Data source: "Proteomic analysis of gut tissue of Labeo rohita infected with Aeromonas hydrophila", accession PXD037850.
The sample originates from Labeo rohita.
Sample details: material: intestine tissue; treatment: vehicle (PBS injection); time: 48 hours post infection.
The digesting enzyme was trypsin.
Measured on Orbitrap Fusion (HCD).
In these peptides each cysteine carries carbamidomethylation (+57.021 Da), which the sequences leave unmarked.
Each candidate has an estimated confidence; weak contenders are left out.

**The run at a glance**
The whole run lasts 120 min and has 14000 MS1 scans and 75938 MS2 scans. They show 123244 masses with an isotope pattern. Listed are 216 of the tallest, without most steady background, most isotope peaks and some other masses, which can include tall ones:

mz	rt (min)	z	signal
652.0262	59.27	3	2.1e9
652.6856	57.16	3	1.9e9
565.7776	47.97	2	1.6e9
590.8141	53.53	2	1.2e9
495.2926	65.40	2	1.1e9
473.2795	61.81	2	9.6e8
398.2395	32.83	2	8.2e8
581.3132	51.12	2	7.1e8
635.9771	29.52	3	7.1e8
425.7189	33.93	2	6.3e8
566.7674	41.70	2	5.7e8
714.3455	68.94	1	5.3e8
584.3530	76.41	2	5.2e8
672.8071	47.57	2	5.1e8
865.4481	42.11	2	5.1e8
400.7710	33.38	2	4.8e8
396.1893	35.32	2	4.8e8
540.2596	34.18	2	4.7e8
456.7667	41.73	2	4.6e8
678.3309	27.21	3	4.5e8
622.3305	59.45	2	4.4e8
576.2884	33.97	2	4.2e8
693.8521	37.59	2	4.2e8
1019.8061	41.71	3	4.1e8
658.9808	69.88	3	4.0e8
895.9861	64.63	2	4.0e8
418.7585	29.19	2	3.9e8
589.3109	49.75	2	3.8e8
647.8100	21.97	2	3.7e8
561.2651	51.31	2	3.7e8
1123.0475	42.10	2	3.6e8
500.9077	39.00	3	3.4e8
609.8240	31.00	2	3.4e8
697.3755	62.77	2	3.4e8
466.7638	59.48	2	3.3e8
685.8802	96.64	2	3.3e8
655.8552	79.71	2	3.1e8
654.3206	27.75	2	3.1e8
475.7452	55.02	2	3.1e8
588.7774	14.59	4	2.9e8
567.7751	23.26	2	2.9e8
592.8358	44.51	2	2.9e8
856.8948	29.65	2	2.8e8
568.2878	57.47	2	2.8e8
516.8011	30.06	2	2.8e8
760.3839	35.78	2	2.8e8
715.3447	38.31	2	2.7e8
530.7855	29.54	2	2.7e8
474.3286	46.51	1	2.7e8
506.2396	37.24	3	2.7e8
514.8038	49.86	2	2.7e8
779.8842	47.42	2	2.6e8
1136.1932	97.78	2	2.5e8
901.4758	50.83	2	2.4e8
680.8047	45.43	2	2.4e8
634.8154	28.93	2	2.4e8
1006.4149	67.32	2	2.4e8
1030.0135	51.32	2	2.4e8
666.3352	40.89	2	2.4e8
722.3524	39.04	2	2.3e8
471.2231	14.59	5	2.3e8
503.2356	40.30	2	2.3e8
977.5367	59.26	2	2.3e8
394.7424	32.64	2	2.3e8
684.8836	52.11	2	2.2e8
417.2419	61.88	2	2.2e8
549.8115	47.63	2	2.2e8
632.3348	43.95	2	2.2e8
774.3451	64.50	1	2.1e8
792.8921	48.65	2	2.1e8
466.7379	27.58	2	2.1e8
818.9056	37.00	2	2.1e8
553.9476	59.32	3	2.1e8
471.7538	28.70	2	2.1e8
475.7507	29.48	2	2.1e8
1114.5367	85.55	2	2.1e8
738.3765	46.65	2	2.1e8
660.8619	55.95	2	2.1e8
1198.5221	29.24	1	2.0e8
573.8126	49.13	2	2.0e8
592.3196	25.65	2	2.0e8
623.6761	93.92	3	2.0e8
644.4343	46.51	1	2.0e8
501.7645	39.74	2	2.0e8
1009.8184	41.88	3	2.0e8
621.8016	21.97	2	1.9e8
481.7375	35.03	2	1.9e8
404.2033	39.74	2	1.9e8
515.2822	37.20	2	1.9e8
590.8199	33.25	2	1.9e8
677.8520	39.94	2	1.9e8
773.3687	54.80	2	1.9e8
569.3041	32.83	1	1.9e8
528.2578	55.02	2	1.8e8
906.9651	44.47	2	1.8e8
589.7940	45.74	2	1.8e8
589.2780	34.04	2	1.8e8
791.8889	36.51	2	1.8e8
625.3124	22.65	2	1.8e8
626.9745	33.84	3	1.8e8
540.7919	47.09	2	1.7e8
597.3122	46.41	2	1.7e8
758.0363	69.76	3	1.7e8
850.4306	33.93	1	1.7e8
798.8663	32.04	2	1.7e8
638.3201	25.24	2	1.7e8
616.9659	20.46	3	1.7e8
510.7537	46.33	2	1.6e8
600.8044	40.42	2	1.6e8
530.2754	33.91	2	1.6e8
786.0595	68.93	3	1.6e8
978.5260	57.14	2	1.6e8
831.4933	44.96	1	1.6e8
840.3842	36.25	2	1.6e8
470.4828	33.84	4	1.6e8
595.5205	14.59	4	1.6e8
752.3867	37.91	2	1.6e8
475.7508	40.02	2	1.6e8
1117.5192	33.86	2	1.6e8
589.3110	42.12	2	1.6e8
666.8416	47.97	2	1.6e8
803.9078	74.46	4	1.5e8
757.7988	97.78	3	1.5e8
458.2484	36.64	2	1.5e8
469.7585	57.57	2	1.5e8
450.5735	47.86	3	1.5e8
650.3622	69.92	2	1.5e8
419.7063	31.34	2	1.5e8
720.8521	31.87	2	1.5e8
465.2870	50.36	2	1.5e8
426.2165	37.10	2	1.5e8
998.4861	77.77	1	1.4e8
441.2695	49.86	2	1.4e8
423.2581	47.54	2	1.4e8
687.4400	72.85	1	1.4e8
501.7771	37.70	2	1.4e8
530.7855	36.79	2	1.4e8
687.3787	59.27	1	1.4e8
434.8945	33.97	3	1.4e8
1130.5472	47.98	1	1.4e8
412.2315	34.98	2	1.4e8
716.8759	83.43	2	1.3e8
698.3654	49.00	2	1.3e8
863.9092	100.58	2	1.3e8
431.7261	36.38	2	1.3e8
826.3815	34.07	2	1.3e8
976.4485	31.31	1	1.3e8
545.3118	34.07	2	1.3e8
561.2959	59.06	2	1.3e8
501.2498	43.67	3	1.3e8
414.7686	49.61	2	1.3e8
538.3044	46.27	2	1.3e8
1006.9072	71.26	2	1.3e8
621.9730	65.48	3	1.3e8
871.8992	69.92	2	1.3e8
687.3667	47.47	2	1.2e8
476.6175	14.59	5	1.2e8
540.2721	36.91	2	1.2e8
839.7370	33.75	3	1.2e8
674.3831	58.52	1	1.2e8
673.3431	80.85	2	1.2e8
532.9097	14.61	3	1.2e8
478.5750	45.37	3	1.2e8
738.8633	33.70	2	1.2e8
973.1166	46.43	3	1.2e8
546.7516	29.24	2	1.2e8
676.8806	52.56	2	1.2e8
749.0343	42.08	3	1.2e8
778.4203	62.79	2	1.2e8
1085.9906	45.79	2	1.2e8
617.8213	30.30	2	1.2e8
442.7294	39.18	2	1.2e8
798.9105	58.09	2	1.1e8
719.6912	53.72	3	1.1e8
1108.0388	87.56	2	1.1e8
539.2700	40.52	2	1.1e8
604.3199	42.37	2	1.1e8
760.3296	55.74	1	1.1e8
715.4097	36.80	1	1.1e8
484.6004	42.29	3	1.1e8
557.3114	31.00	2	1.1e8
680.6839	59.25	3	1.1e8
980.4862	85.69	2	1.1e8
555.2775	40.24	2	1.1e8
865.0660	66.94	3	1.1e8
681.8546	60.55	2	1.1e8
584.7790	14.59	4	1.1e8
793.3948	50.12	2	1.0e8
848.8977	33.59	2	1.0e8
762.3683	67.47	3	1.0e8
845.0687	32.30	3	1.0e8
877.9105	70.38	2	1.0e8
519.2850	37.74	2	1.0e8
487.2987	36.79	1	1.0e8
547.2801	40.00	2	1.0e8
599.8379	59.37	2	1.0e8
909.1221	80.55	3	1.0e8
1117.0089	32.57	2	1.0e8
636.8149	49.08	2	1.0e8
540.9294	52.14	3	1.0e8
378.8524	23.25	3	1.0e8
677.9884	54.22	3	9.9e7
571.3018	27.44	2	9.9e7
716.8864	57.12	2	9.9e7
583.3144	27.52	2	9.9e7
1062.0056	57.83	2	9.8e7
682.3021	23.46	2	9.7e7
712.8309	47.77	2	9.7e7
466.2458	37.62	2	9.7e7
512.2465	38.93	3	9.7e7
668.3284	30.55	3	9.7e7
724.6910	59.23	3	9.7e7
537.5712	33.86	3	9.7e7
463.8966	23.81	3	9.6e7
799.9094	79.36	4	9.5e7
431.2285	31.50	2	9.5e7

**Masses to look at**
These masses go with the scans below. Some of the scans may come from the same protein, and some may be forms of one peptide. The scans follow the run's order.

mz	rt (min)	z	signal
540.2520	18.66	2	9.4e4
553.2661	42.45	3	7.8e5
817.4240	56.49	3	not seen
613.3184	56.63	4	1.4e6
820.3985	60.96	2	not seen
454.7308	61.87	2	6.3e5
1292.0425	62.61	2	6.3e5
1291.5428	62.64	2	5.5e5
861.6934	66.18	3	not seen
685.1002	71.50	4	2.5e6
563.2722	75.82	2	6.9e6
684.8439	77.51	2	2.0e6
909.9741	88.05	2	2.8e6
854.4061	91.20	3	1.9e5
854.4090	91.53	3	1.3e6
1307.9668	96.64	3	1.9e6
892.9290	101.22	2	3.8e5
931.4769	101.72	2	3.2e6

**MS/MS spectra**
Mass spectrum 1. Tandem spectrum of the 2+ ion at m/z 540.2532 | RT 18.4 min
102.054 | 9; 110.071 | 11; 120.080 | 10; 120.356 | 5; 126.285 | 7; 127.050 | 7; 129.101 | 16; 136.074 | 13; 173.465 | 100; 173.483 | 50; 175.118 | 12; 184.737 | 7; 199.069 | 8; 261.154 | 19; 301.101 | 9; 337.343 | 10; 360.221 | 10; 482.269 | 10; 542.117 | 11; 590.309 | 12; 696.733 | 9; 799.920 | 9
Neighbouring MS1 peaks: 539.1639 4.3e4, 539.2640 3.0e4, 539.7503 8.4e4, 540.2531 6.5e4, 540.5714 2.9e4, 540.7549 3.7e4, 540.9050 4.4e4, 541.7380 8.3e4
Possible identities: none found

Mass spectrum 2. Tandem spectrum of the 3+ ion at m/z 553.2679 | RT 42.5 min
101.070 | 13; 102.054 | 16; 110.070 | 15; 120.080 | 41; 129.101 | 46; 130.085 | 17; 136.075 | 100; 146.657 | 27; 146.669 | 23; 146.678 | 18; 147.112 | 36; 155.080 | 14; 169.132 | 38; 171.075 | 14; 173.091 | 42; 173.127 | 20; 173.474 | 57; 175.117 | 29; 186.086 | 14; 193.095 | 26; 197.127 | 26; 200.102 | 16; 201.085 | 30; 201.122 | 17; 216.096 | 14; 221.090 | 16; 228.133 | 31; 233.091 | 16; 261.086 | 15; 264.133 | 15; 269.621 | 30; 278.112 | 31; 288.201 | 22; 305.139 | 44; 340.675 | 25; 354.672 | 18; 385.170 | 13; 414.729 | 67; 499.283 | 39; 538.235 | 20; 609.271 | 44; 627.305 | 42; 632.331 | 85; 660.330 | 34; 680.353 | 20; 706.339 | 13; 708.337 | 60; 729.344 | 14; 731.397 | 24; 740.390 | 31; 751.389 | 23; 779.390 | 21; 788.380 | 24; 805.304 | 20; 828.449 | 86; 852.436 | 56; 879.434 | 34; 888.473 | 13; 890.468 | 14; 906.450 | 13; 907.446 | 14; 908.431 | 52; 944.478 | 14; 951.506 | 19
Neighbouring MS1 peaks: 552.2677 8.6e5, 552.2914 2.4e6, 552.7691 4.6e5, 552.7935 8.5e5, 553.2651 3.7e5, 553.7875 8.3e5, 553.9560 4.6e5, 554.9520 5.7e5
Possible identities: {"KNPTADILYNHQED": "good, 90%"}
From: EH domain-containing 4-like protein (ROHU_024821, A0A498MHF3)
Peak assignments: 101.070 imm Q | 102.054 imm E | 110.070 imm H | 136.075 imm Y | 609.271 y10++ | 627.305 b6 | 740.390 b7 | 805.304 y6

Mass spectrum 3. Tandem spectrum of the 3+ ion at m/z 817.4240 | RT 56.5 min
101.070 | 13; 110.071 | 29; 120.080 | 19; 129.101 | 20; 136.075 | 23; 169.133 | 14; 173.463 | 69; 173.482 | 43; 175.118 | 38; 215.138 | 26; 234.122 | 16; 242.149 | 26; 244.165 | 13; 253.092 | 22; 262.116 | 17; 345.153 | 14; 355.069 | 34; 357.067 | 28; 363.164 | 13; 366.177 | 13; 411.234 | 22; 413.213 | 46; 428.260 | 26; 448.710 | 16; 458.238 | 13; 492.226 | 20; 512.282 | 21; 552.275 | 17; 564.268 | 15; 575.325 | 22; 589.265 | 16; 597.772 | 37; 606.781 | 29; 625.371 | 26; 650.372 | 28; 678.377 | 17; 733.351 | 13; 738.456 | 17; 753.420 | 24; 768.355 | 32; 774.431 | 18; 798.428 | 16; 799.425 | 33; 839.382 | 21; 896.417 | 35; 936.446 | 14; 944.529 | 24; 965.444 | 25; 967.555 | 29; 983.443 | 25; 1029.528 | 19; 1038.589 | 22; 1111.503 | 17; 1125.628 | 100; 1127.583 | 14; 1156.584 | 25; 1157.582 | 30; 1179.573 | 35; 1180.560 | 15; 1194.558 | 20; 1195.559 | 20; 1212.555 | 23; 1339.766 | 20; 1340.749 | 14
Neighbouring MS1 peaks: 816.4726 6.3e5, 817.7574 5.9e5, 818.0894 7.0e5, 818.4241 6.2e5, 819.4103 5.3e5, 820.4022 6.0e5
Possible identities: {"HDLSVSEAGSQTISAQTIIVHEK": "firm, 99%"}
From: Chymotrypsin-like elastase family member 2A (ROHU_016458, A0A498NJT1)
Peak assignments: 101.070 imm Q | 110.071 imm H | 129.101 y1-H2O | 215.138 internal TI | 253.092 b2 | 366.177 b3 | 413.213 y3 | 448.710 b9++ | 492.226 b10++ | 512.282 y4 | 552.275 b5 | 597.772 b12-H2O++ | 606.781 b12++ | 625.371 y5 | 733.351 b15-H2O++ | 738.456 y6 | 768.355 b7 | 839.382 b8 | 896.417 b9 | 965.444 b10-H2O | 967.555 y8 | 983.443 b10 | 1038.589 y9 | 1111.503 b11 | 1125.628 y10 | 1194.558 b12-H2O | 1195.559 b12-H2O M+1 | 1212.555 b12 | 1339.766 y12

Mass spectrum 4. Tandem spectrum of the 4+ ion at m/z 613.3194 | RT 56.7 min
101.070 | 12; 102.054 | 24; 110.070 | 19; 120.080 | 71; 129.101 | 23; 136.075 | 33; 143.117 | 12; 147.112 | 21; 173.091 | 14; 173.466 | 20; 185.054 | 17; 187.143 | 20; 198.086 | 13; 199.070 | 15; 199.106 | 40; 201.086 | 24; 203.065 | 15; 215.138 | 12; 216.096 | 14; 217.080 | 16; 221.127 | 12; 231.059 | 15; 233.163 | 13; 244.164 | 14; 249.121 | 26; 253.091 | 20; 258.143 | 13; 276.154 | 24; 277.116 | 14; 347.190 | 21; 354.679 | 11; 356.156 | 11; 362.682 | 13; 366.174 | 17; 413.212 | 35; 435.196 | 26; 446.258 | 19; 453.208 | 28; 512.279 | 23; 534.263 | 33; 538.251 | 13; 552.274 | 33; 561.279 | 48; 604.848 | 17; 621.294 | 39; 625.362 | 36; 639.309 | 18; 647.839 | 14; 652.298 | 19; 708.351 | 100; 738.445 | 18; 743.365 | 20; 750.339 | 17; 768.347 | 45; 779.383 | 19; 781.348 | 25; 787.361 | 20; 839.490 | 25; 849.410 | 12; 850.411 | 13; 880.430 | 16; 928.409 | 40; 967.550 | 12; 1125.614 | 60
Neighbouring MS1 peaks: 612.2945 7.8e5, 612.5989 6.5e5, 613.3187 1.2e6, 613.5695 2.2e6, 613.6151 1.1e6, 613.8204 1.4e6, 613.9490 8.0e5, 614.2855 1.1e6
Same neutral mass as scan 3, in a different charge state and at about the same time. The peaks in common include scan 3's b5, b7, y3, y4, y5, y6, y8 and y10.
Possible identities: {"HDLSVSEAGSQTISAQTIIVHEK": "firm, 99%"}
From: Chymotrypsin-like elastase family member 2A (ROHU_016458, A0A498NJT1)
Peak assignments: 101.070 imm Q | 102.054 imm E | 110.070 imm H | 129.101 y1-H2O | 147.112 y1 | 198.086 internal AGS-H2O | 216.096 internal AGS | 253.091 b2 | 258.143 y2-H2O | 276.154 y2 | 366.174 b3 | 413.212 y3 | 435.196 b4-H2O | 453.208 b4 | 512.279 y4 | 534.263 b5-H2O | 552.274 b5 | 621.294 b6-H2O | 625.362 y5 | 639.309 b6 | 738.445 y6 | 750.339 b7-H2O | 768.347 b7 | 839.490 y7 | 967.550 y8 | 1125.614 y10

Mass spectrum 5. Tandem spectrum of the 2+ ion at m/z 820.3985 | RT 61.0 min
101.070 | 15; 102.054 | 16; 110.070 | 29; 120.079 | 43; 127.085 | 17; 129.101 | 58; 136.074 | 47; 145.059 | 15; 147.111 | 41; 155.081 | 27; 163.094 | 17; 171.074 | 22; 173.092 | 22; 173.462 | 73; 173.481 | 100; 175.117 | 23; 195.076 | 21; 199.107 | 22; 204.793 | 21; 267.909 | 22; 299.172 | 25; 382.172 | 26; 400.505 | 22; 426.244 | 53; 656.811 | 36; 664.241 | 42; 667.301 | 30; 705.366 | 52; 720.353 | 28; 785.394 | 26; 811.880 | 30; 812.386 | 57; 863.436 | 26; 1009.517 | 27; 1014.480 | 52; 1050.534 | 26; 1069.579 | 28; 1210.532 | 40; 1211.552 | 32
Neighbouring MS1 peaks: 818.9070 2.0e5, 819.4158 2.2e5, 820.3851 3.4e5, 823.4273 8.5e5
Possible identities: unknown

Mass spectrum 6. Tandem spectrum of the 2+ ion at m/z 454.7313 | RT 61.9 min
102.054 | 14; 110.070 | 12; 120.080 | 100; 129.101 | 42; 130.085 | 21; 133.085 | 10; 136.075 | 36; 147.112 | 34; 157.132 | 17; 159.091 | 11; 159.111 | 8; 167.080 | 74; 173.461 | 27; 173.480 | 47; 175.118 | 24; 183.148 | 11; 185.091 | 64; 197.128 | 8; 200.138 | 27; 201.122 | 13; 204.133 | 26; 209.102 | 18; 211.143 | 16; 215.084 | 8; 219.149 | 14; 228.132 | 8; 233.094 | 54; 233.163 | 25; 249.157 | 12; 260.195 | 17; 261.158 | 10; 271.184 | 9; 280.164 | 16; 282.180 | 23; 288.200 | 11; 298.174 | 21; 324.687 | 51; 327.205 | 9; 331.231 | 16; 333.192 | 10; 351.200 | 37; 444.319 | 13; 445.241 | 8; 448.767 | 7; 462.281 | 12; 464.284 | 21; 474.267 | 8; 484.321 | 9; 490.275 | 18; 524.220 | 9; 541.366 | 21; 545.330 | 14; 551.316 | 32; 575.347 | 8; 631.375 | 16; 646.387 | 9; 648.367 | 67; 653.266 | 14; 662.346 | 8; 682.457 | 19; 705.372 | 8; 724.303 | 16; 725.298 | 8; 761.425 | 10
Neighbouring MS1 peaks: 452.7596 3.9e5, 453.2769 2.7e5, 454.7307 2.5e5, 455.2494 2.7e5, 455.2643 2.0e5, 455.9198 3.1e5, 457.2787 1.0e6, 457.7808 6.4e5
Possible identities: {"EMPSLFGK": "firm, 99%"}
From: EH domain-containing 4-like protein (ROHU_024821, A0A498MHF3)
Peak assignments: 102.054 a1 | 120.080 imm F | 129.101 y1-H2O | 130.085 y1-NH3 | 147.112 y1 | 204.133 y2 | 233.094 a2 | 280.164 internal PSL-H2O | 298.174 internal PSL | 324.687 y6++ | 333.192 y3-H2O | 351.200 y3 | 445.241 internal PSLF | 464.284 y4 | 551.316 y5 | 648.367 y6
Further peaks fit a co-eluting peptide: AHWEEAVPLALK (3+, m/z 455.25): 209.102 b2 | 260.195 y2 | 331.231 y3 | 524.220 b4 | 541.366 y5 | 653.266 b5 | 724.303 b6

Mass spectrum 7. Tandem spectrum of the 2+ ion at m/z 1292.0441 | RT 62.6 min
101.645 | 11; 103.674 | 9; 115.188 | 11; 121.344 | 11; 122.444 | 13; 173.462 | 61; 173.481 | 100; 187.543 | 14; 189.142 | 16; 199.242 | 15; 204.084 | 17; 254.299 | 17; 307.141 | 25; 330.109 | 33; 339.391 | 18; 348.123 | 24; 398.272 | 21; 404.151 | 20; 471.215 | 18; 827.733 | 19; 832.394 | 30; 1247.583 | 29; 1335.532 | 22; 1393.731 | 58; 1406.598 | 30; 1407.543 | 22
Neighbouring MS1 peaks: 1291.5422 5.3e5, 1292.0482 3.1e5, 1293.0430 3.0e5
Possible identities: {"ESMVCAGGDGIVAGCNGDSGGPLNCK selected as M+1": "tentative, 60%", "something unlisted": "tentative, 40%"}
From: Chymotrypsin-like elastase family member 2A (ROHU_016458, A0A498NJT1), if the peptide is right
Peak assignments: 307.141 y2 | 330.109 b3-H2O | 348.123 b3 | 832.394 y8 | 1335.532 y13 | 1406.598 y14

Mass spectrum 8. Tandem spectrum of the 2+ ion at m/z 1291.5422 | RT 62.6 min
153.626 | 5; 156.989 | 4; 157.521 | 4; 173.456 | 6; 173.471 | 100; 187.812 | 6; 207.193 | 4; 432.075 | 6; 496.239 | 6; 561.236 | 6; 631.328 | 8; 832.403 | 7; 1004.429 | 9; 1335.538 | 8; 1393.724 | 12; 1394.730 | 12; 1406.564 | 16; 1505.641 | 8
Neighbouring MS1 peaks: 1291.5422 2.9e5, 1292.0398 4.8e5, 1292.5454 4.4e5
Possible identities: {"ESMVCAGGDGIVAGCNGDSGGPLNCK": "tentative, 60%", "something unlisted": "tentative, 40%"}
From: Chymotrypsin-like elastase family member 2A (ROHU_016458, A0A498NJT1), if the peptide is right
Peak assignments: 631.328 y5 | 832.403 y8 | 1004.429 y10 | 1335.538 y13 | 1406.564 y14 | 1505.641 y15

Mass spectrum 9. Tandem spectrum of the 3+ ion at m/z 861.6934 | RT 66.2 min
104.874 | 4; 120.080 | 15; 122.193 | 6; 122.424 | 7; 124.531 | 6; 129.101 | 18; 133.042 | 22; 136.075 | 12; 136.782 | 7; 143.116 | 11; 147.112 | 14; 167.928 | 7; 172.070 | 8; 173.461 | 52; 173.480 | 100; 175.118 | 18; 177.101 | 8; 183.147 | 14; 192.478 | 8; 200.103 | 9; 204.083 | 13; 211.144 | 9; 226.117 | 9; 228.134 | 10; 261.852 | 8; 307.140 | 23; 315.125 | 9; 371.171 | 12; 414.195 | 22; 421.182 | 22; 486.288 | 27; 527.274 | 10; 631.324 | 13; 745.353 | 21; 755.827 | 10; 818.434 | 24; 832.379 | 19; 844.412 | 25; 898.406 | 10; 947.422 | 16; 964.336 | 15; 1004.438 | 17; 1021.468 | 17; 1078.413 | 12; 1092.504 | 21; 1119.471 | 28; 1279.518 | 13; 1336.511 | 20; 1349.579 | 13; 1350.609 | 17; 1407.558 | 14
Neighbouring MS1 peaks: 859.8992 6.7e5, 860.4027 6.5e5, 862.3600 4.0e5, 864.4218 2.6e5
Possible identities: {"ESMVCAGGDGIVAGCN[+0.9840]GDSGGPLNCK": "good, 90%"}
From: Chymotrypsin-like elastase family member 2A (ROHU_016458, A0A498NJT1)
Peak assignments: 129.101 y1-H2O | 133.042 imm C(cam) | 147.112 y1 | 228.134 internal VAG | 307.140 y2 | 421.182 y3 | 631.324 y5 | 745.353 y7 | 832.379 y8 | 947.422 y9 | 964.336 b10 | 1004.438 y10 | 1119.471 y11 | 1279.518 y12 | 1336.511 y13 | 1407.558 y14

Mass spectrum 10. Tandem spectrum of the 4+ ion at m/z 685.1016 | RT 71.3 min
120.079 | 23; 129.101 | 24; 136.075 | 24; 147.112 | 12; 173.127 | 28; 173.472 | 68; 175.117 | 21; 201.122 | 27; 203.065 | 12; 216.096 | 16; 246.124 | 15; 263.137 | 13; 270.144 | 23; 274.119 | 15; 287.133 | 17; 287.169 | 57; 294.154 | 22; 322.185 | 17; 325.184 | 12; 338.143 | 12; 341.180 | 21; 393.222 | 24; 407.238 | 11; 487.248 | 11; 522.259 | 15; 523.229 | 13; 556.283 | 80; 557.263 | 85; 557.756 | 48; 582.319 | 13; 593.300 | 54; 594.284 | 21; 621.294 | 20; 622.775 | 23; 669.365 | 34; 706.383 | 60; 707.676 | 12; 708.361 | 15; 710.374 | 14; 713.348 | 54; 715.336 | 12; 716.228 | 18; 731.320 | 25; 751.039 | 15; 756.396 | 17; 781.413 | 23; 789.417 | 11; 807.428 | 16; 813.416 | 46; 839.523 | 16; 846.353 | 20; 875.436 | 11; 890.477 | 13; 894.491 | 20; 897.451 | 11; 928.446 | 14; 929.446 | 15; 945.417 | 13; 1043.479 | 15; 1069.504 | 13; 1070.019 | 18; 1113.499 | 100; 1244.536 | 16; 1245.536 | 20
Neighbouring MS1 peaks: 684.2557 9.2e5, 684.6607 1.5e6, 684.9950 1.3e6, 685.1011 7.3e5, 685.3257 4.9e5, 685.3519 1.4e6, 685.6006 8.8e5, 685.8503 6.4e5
Possible identities: {"LSTGGALPDKLQQALMPAVDHATCSR": "good, 90%"}
From: Chymotrypsin-like elastase family member 2A (ROHU_016458, A0A498NJT1)
Peak assignments: 173.127 a2 | 175.117 y1 | 201.122 b2 | 216.096 internal TGG | 287.133 internal TGGA | 341.180 b4-H2O | 487.248 b6 | 523.229 y4 | 557.263 y10++ | 582.319 b7-H2O | 622.775 y11++ | 710.374 internal PDKLQQ | 713.348 y19+++ | 731.320 y6 | 751.039 y20+++ | 846.353 y7 | 875.436 y25+++ | 945.417 y8 | 1069.504 y19++ | 1113.499 y10 | 1244.536 y11 | 1245.536 y11 M+1

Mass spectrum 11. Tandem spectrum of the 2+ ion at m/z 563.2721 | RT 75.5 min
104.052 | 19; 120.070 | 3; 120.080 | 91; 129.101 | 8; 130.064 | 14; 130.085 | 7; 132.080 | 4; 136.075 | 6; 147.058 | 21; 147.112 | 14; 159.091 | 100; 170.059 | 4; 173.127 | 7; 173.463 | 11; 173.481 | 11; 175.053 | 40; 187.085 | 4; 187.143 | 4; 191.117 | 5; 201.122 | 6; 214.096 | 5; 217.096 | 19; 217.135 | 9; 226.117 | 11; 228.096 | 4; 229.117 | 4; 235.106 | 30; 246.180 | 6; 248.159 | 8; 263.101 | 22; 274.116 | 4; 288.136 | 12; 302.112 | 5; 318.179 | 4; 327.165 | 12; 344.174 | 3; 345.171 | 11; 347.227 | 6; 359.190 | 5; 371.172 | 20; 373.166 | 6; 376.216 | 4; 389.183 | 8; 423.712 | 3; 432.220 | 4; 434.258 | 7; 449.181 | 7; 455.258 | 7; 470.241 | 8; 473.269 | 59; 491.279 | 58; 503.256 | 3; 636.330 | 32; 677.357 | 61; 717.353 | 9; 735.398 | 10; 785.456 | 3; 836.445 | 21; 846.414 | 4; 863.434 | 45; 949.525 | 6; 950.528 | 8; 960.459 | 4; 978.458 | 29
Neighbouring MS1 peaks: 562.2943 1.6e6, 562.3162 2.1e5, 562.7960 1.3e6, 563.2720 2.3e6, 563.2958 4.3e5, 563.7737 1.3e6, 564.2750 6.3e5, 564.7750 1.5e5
Possible identities: {"FDWWGSTVK": "firm, 99%"}
From: Chymotrypsin-like elastase family member 2A (ROHU_016458, A0A498NJT1)
Peak assignments: 120.080 imm F | 129.101 y1-H2O | 130.085 y1-NH3 | 147.112 y1 | 159.091 imm W | 173.127 internal TV-CO | 201.122 internal TV | 235.106 a2 | 246.180 y2 | 263.101 b2 | 274.116 internal DW-CO | 302.112 internal DW | 345.171 internal WW-CO | 347.227 y3 | 373.166 internal WW | 423.712 y7-NH3++ | 432.220 y7++ | 434.258 y4 | 449.181 b3 | 473.269 y5-H2O | 491.279 y5 | 677.357 y6 | 846.414 y7-NH3 | 863.434 y7 | 960.459 y8-H2O | 978.458 y8

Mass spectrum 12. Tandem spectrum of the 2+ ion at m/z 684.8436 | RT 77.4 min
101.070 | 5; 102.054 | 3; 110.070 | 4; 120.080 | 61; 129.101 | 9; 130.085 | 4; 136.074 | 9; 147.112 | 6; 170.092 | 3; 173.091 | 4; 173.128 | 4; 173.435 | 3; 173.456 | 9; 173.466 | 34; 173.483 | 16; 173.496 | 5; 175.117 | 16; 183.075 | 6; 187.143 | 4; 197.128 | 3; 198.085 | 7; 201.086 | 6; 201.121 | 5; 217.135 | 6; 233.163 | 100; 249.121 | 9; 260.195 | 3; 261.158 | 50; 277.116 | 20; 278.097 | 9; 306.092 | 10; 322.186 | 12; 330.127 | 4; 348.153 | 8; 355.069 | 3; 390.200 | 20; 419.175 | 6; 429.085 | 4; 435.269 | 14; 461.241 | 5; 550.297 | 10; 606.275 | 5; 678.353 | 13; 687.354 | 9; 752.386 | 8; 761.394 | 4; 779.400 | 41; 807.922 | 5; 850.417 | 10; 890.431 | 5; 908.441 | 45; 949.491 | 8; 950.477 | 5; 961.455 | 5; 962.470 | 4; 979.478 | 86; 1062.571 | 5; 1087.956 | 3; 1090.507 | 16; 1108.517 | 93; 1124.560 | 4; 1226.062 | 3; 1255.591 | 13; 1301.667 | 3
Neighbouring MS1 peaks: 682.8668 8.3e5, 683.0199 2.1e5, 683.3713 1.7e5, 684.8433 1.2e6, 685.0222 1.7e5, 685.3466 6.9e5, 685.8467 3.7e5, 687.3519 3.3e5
Possible identities: {"LFEAETQDLFR": "firm, 99%"}
From: EH domain-containing 4-like protein (ROHU_024821, A0A498MHF3)
Peak assignments: 101.070 imm Q | 102.054 imm E | 120.080 imm F | 173.091 internal EA-CO | 175.117 y1 | 183.075 internal EA-H2O | 201.086 internal EA | 233.163 a2 | 249.121 internal FE-CO | 261.158 b2 | 277.116 internal FE | 322.186 y2 | 330.127 internal EAE | 348.153 internal FEA | 390.200 b3 | 435.269 y3 | 461.241 b4 | 550.297 y4 | 678.353 y5 | 761.394 y6-H2O | 779.400 y6 | 890.431 y7-H2O | 908.441 y7 | 979.478 y8 | 1090.507 y9-H2O | 1108.517 y9 | 1255.591 y10

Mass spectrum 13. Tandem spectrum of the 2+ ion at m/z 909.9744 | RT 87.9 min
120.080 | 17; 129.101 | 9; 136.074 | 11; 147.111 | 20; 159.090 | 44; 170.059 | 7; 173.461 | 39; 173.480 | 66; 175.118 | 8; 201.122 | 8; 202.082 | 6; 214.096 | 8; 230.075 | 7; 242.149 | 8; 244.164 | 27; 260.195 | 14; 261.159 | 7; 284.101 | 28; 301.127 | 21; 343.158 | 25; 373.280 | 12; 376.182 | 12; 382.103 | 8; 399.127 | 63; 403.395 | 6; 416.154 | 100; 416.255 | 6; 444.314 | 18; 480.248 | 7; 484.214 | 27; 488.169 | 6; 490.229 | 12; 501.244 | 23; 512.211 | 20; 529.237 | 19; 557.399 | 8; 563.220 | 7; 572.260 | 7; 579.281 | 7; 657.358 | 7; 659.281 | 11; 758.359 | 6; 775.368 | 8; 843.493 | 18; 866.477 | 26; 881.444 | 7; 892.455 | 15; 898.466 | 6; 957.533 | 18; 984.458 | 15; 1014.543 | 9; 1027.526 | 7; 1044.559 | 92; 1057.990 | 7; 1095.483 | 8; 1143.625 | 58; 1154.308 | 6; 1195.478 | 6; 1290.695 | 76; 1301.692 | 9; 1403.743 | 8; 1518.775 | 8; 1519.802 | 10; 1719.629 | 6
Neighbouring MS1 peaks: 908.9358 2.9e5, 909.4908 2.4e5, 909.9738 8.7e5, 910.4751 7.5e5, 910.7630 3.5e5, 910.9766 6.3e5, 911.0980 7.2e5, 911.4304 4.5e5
Possible identities: {"WNDIFVSNGNDIALIK": "firm, 99%"}
From: Chymotrypsin-like elastase family member 2A (ROHU_016458, A0A498NJT1)
Peak assignments: 120.080 imm F | 129.101 y1-H2O | 147.111 y1 | 159.090 imm W | 202.082 internal SN | 230.075 internal ND | 260.195 y2 | 261.159 internal IF | 284.101 b2-NH3 | 301.127 b2 | 343.158 internal NDI | 373.280 y3 | 376.182 internal DIF | 399.127 b3-NH3 | 416.154 b3 | 444.314 y4 | 490.229 internal NDIF | 501.244 a4 | 512.211 b4-NH3 | 529.237 b4 | 557.399 y5 | 659.281 b5-NH3 | 775.368 b6 | 843.493 y8 | 957.533 y9 | 1027.526 y10-NH3 | 1044.559 y10 | 1143.625 y11 | 1290.695 y12

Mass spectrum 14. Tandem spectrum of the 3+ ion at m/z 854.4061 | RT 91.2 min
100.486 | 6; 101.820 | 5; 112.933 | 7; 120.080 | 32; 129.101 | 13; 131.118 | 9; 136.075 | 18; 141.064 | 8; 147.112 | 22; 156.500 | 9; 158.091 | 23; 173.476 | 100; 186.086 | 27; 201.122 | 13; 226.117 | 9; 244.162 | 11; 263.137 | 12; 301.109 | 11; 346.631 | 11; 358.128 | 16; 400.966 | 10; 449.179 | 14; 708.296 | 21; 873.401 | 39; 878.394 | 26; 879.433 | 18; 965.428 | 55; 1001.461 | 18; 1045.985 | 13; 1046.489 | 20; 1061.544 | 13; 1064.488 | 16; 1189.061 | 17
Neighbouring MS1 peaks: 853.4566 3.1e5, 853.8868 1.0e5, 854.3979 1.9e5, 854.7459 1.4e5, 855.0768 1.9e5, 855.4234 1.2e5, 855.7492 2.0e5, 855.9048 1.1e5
Possible identities: {"NADGIWEVHGIASFVSGLGCNTEK": "good, 90%"}
From: Chymotrypsin-like elastase family member 2A (ROHU_016458, A0A498NJT1)
Peak assignments: 120.080 imm F | 129.101 y1-H2O | 147.112 y1 | 158.091 a2 | 186.086 b2 | 301.109 b3 | 358.128 b4 | 708.296 y6 | 878.394 y8 | 879.433 y17-H2O++ | 965.428 y9 | 1045.985 y19++ | 1046.489 y10-H2O | 1064.488 y10

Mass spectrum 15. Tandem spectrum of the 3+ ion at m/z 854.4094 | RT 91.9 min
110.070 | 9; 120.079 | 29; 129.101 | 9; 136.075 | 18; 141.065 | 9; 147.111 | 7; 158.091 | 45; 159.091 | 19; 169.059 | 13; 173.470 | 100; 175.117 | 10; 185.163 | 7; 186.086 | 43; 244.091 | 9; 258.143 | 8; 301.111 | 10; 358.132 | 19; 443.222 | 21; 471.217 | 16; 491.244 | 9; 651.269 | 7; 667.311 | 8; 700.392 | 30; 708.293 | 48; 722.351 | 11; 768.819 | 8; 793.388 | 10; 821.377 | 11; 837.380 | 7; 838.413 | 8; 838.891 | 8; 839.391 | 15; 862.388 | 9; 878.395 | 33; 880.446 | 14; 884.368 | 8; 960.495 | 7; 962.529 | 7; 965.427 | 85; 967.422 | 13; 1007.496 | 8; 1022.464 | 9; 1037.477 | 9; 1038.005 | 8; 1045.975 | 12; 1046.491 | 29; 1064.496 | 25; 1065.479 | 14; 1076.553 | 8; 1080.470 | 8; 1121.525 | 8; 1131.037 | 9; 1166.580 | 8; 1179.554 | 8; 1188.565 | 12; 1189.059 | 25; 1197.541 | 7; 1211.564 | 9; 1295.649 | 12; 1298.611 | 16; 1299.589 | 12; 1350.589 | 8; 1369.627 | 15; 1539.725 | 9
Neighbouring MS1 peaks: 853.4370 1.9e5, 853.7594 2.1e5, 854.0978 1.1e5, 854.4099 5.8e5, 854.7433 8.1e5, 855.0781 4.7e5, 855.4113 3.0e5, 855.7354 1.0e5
Same precursor as scan 14. Shared peaks include that scan's b2, b3, b4, y1, y6, y8, y9 and y10.
Possible identities: {"NADGIWEVHGIASFVSGLGCNTEK": "firm, 99%"}
From: Chymotrypsin-like elastase family member 2A (ROHU_016458, A0A498NJT1)
Peak assignments: 110.070 imm H | 120.079 imm F | 129.101 y1-H2O | 147.111 y1 | 158.091 a2 | 159.091 imm W | 169.059 b2-NH3 | 186.086 b2 | 244.091 internal ADG | 258.143 y2-H2O | 301.111 b3 | 358.132 b4 | 443.222 a5 | 471.217 b5 | 491.244 y4 | 651.269 y5 | 667.311 b13-NH3++ | 708.293 y6 | 821.377 y7 | 838.891 y16++ | 839.391 y16++ M+1 | 862.388 b17-NH3++ | 878.395 y8 | 965.427 y9 | 1022.464 b9 | 1037.477 y19-NH3++ | 1046.491 y10-H2O | 1064.496 y10 | 1131.037 y21++ | 1179.554 y22-H2O++ | 1188.565 y22++ | 1189.059 y22++ M+1 | 1211.564 y11 | 1298.611 y12 | 1369.627 y13 | 1539.725 y15

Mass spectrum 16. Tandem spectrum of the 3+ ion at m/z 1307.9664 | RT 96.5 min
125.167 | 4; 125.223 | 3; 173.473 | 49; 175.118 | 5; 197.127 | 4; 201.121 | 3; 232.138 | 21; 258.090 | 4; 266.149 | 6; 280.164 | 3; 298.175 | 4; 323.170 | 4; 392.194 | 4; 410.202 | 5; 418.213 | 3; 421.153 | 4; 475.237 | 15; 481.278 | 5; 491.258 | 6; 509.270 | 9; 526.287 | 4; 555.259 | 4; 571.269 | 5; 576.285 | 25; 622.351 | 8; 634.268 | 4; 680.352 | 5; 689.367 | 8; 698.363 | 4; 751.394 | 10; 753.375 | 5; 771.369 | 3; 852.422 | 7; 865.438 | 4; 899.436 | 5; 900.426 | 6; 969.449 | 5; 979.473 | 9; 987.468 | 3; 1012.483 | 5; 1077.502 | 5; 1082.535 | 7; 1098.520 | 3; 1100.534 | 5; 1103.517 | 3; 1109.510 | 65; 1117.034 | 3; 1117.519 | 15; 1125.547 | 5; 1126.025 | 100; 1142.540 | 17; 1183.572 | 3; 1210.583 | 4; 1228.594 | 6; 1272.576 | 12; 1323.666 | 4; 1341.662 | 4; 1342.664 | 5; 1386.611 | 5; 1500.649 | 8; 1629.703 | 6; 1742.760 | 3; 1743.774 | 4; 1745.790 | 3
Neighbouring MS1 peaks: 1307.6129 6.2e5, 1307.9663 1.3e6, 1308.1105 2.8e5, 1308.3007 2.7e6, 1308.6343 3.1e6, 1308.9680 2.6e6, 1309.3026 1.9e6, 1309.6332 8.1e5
Possible identities: {"LSEPVTASDSIQLGCIPPAGSVLENNYPCYITGWGR": "firm, 98%"}
From: Chymotrypsin-like elastase family member 2A (ROHU_016458, A0A498NJT1)
Peak assignments: 175.118 y1 | 197.127 internal PV | 201.121 b2 | 232.138 y2 | 258.090 internal PC | 266.149 internal PPA | 280.164 internal PVT-H2O | 298.175 internal PVT | 323.170 internal PPAG | 410.202 internal PPAGS | 418.213 y3 | 421.153 internal YPC | 475.237 y4 | 509.270 internal PPAGSV | 526.287 b5 | 555.259 y9++ | 571.269 internal PVTASD | 576.285 y5 | 680.352 b7-H2O | 689.367 y6 | 698.363 b7 | 852.422 y7 | 900.426 b9 | 969.449 b10-H2O | 987.468 b10 | 1077.502 y19++ | 1082.535 b11-H2O | 1100.534 b11 | 1109.510 y9 | 1117.034 y20-H2O++ | 1117.519 y20-NH3++ | 1126.025 y20++ | 1210.583 b12-H2O | 1228.594 b12 | 1272.576 y10 | 1323.666 b13-H2O | 1341.662 b13 | 1342.664 b13 M+1 | 1386.611 y11 | 1500.649 y12 | 1629.703 y13 | 1742.760 y14 | 1743.774 y14 M+1

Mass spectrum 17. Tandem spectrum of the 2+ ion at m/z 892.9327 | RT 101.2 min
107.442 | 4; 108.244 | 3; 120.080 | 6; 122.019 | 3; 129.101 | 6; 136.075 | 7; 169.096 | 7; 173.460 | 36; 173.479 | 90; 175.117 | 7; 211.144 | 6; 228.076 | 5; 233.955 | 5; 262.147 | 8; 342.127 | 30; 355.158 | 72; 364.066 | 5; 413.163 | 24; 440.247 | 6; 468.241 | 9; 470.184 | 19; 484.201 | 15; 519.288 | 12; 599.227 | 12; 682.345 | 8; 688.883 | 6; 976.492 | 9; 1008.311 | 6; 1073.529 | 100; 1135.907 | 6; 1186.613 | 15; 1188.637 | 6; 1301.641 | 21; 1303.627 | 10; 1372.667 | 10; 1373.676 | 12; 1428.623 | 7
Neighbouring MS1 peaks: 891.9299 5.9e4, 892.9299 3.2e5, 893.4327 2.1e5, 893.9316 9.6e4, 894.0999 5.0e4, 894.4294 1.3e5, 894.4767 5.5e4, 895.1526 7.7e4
Possible identities: {"[+42.0106]-SDPAADLPFFYGSISR": "firm, 99%"}
From: non-specific protein-tyrosine kinase (H4Q32_007419, A0ABQ8MG99)
Peak assignments: 120.080 imm F | 136.075 imm Y | 169.096 internal PA | 175.117 y1 | 211.144 internal LP | 262.147 y2 | 342.127 b3 | 355.158 internal DPAA | 413.163 b4 | 468.241 internal PAADL | 484.201 b5 | 519.288 y5 | 599.227 b6 | 682.345 y6 | 976.492 y8 | 1073.529 y9 | 1186.613 y10 | 1301.641 y11 | 1372.667 y12 | 1373.676 y12 M+1

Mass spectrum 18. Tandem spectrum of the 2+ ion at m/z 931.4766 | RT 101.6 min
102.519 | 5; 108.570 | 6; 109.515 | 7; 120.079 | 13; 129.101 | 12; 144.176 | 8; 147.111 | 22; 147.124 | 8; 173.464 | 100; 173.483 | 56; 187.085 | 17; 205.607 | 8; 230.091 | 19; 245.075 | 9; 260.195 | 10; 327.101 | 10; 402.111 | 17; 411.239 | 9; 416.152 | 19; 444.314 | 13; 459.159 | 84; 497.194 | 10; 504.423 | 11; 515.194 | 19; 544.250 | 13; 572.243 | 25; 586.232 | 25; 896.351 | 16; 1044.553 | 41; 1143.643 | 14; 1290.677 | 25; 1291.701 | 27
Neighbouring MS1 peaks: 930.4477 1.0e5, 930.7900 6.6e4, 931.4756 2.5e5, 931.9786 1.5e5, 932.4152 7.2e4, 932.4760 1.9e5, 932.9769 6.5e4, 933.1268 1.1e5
Against scan 13, the neutral mass is about 43.00 Da heavier. Shared peaks include that scan's y1, y2, y4 and y10. Shifted by that mass: scan 13's b3 to 459.159, b4 to 572.243.
Possible identities: {"[+43.0058]-WNDIFVSNGNDIALIK": "good, 85%", "something unlisted": "speculative, 15%"}
From: Chymotrypsin-like elastase family member 2A (ROHU_016458, A0A498NJT1)
Peak assignments: 120.079 imm F | 129.101 y1-H2O | 147.111 y1 | 230.091 b1 | 260.195 y2 | 444.314 y4 | 459.159 b3 | 544.250 a4 | 572.243 b4 | 1044.553 y10

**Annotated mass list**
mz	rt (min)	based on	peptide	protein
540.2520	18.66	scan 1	unassigned	-
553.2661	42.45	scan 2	KNPTADILYNHQED	EH domain-containing 4-like protein (A0A498MHF3)
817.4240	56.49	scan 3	HDLSVSEAGSQTISAQTIIVHEK	Chymotrypsin-like elastase family member 2A (A0A498NJT1)
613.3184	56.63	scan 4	HDLSVSEAGSQTISAQTIIVHEK	Chymotrypsin-like elastase family member 2A (A0A498NJT1)
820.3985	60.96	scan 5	unassigned	-
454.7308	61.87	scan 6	EMPSLFGK	EH domain-containing 4-like protein (A0A498MHF3)
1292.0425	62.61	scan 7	ESMVCAGGDGIVAGCNGDSGGPLNCK selected as M+1 (uncertain)	Chymotrypsin-like elastase family member 2A (A0A498NJT1), if the peptide is right
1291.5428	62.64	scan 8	ESMVCAGGDGIVAGCNGDSGGPLNCK (uncertain)	Chymotrypsin-like elastase family member 2A (A0A498NJT1), if the peptide is right
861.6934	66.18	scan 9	ESMVCAGGDGIVAGCN[+0.9840]GDSGGPLNCK	Chymotrypsin-like elastase family member 2A (A0A498NJT1)
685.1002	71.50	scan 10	LSTGGALPDKLQQALMPAVDHATCSR	Chymotrypsin-like elastase family member 2A (A0A498NJT1)
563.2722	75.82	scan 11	FDWWGSTVK	Chymotrypsin-like elastase family member 2A (A0A498NJT1)
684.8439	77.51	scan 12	LFEAETQDLFR	EH domain-containing 4-like protein (A0A498MHF3)
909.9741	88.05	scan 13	WNDIFVSNGNDIALIK	Chymotrypsin-like elastase family member 2A (A0A498NJT1)
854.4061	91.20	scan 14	NADGIWEVHGIASFVSGLGCNTEK	Chymotrypsin-like elastase family member 2A (A0A498NJT1)
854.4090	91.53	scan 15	NADGIWEVHGIASFVSGLGCNTEK	Chymotrypsin-like elastase family member 2A (A0A498NJT1)
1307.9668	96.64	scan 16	LSEPVTASDSIQLGCIPPAGSVLENNYPCYITGWGR	Chymotrypsin-like elastase family member 2A (A0A498NJT1)
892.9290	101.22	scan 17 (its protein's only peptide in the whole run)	[+42.0106]-SDPAADLPFFYGSISR	non-specific protein-tyrosine kinase (A0ABQ8MG99) (rests on one peptide)
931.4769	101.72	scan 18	[+43.0058]-WNDIFVSNGNDIALIK	Chymotrypsin-like elastase family member 2A (A0A498NJT1)

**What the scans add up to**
- Scans 2, 6 and 12: 3 peptides of EH domain-containing 4-like protein (ROHU_024821, A0A498MHF3). These scans cover residues 254-264, 301-308 and 516-529 of its 529 residues.
- Scans 3, 4, 9, 10, 11, 13, 14, 15, 16 and 18: 7 peptides of Chymotrypsin-like elastase family member 2A (ROHU_016458, A0A498NJT1). These scans cover residues 88-247 of its 429 residues. Scans 7 and 8 may belong here too.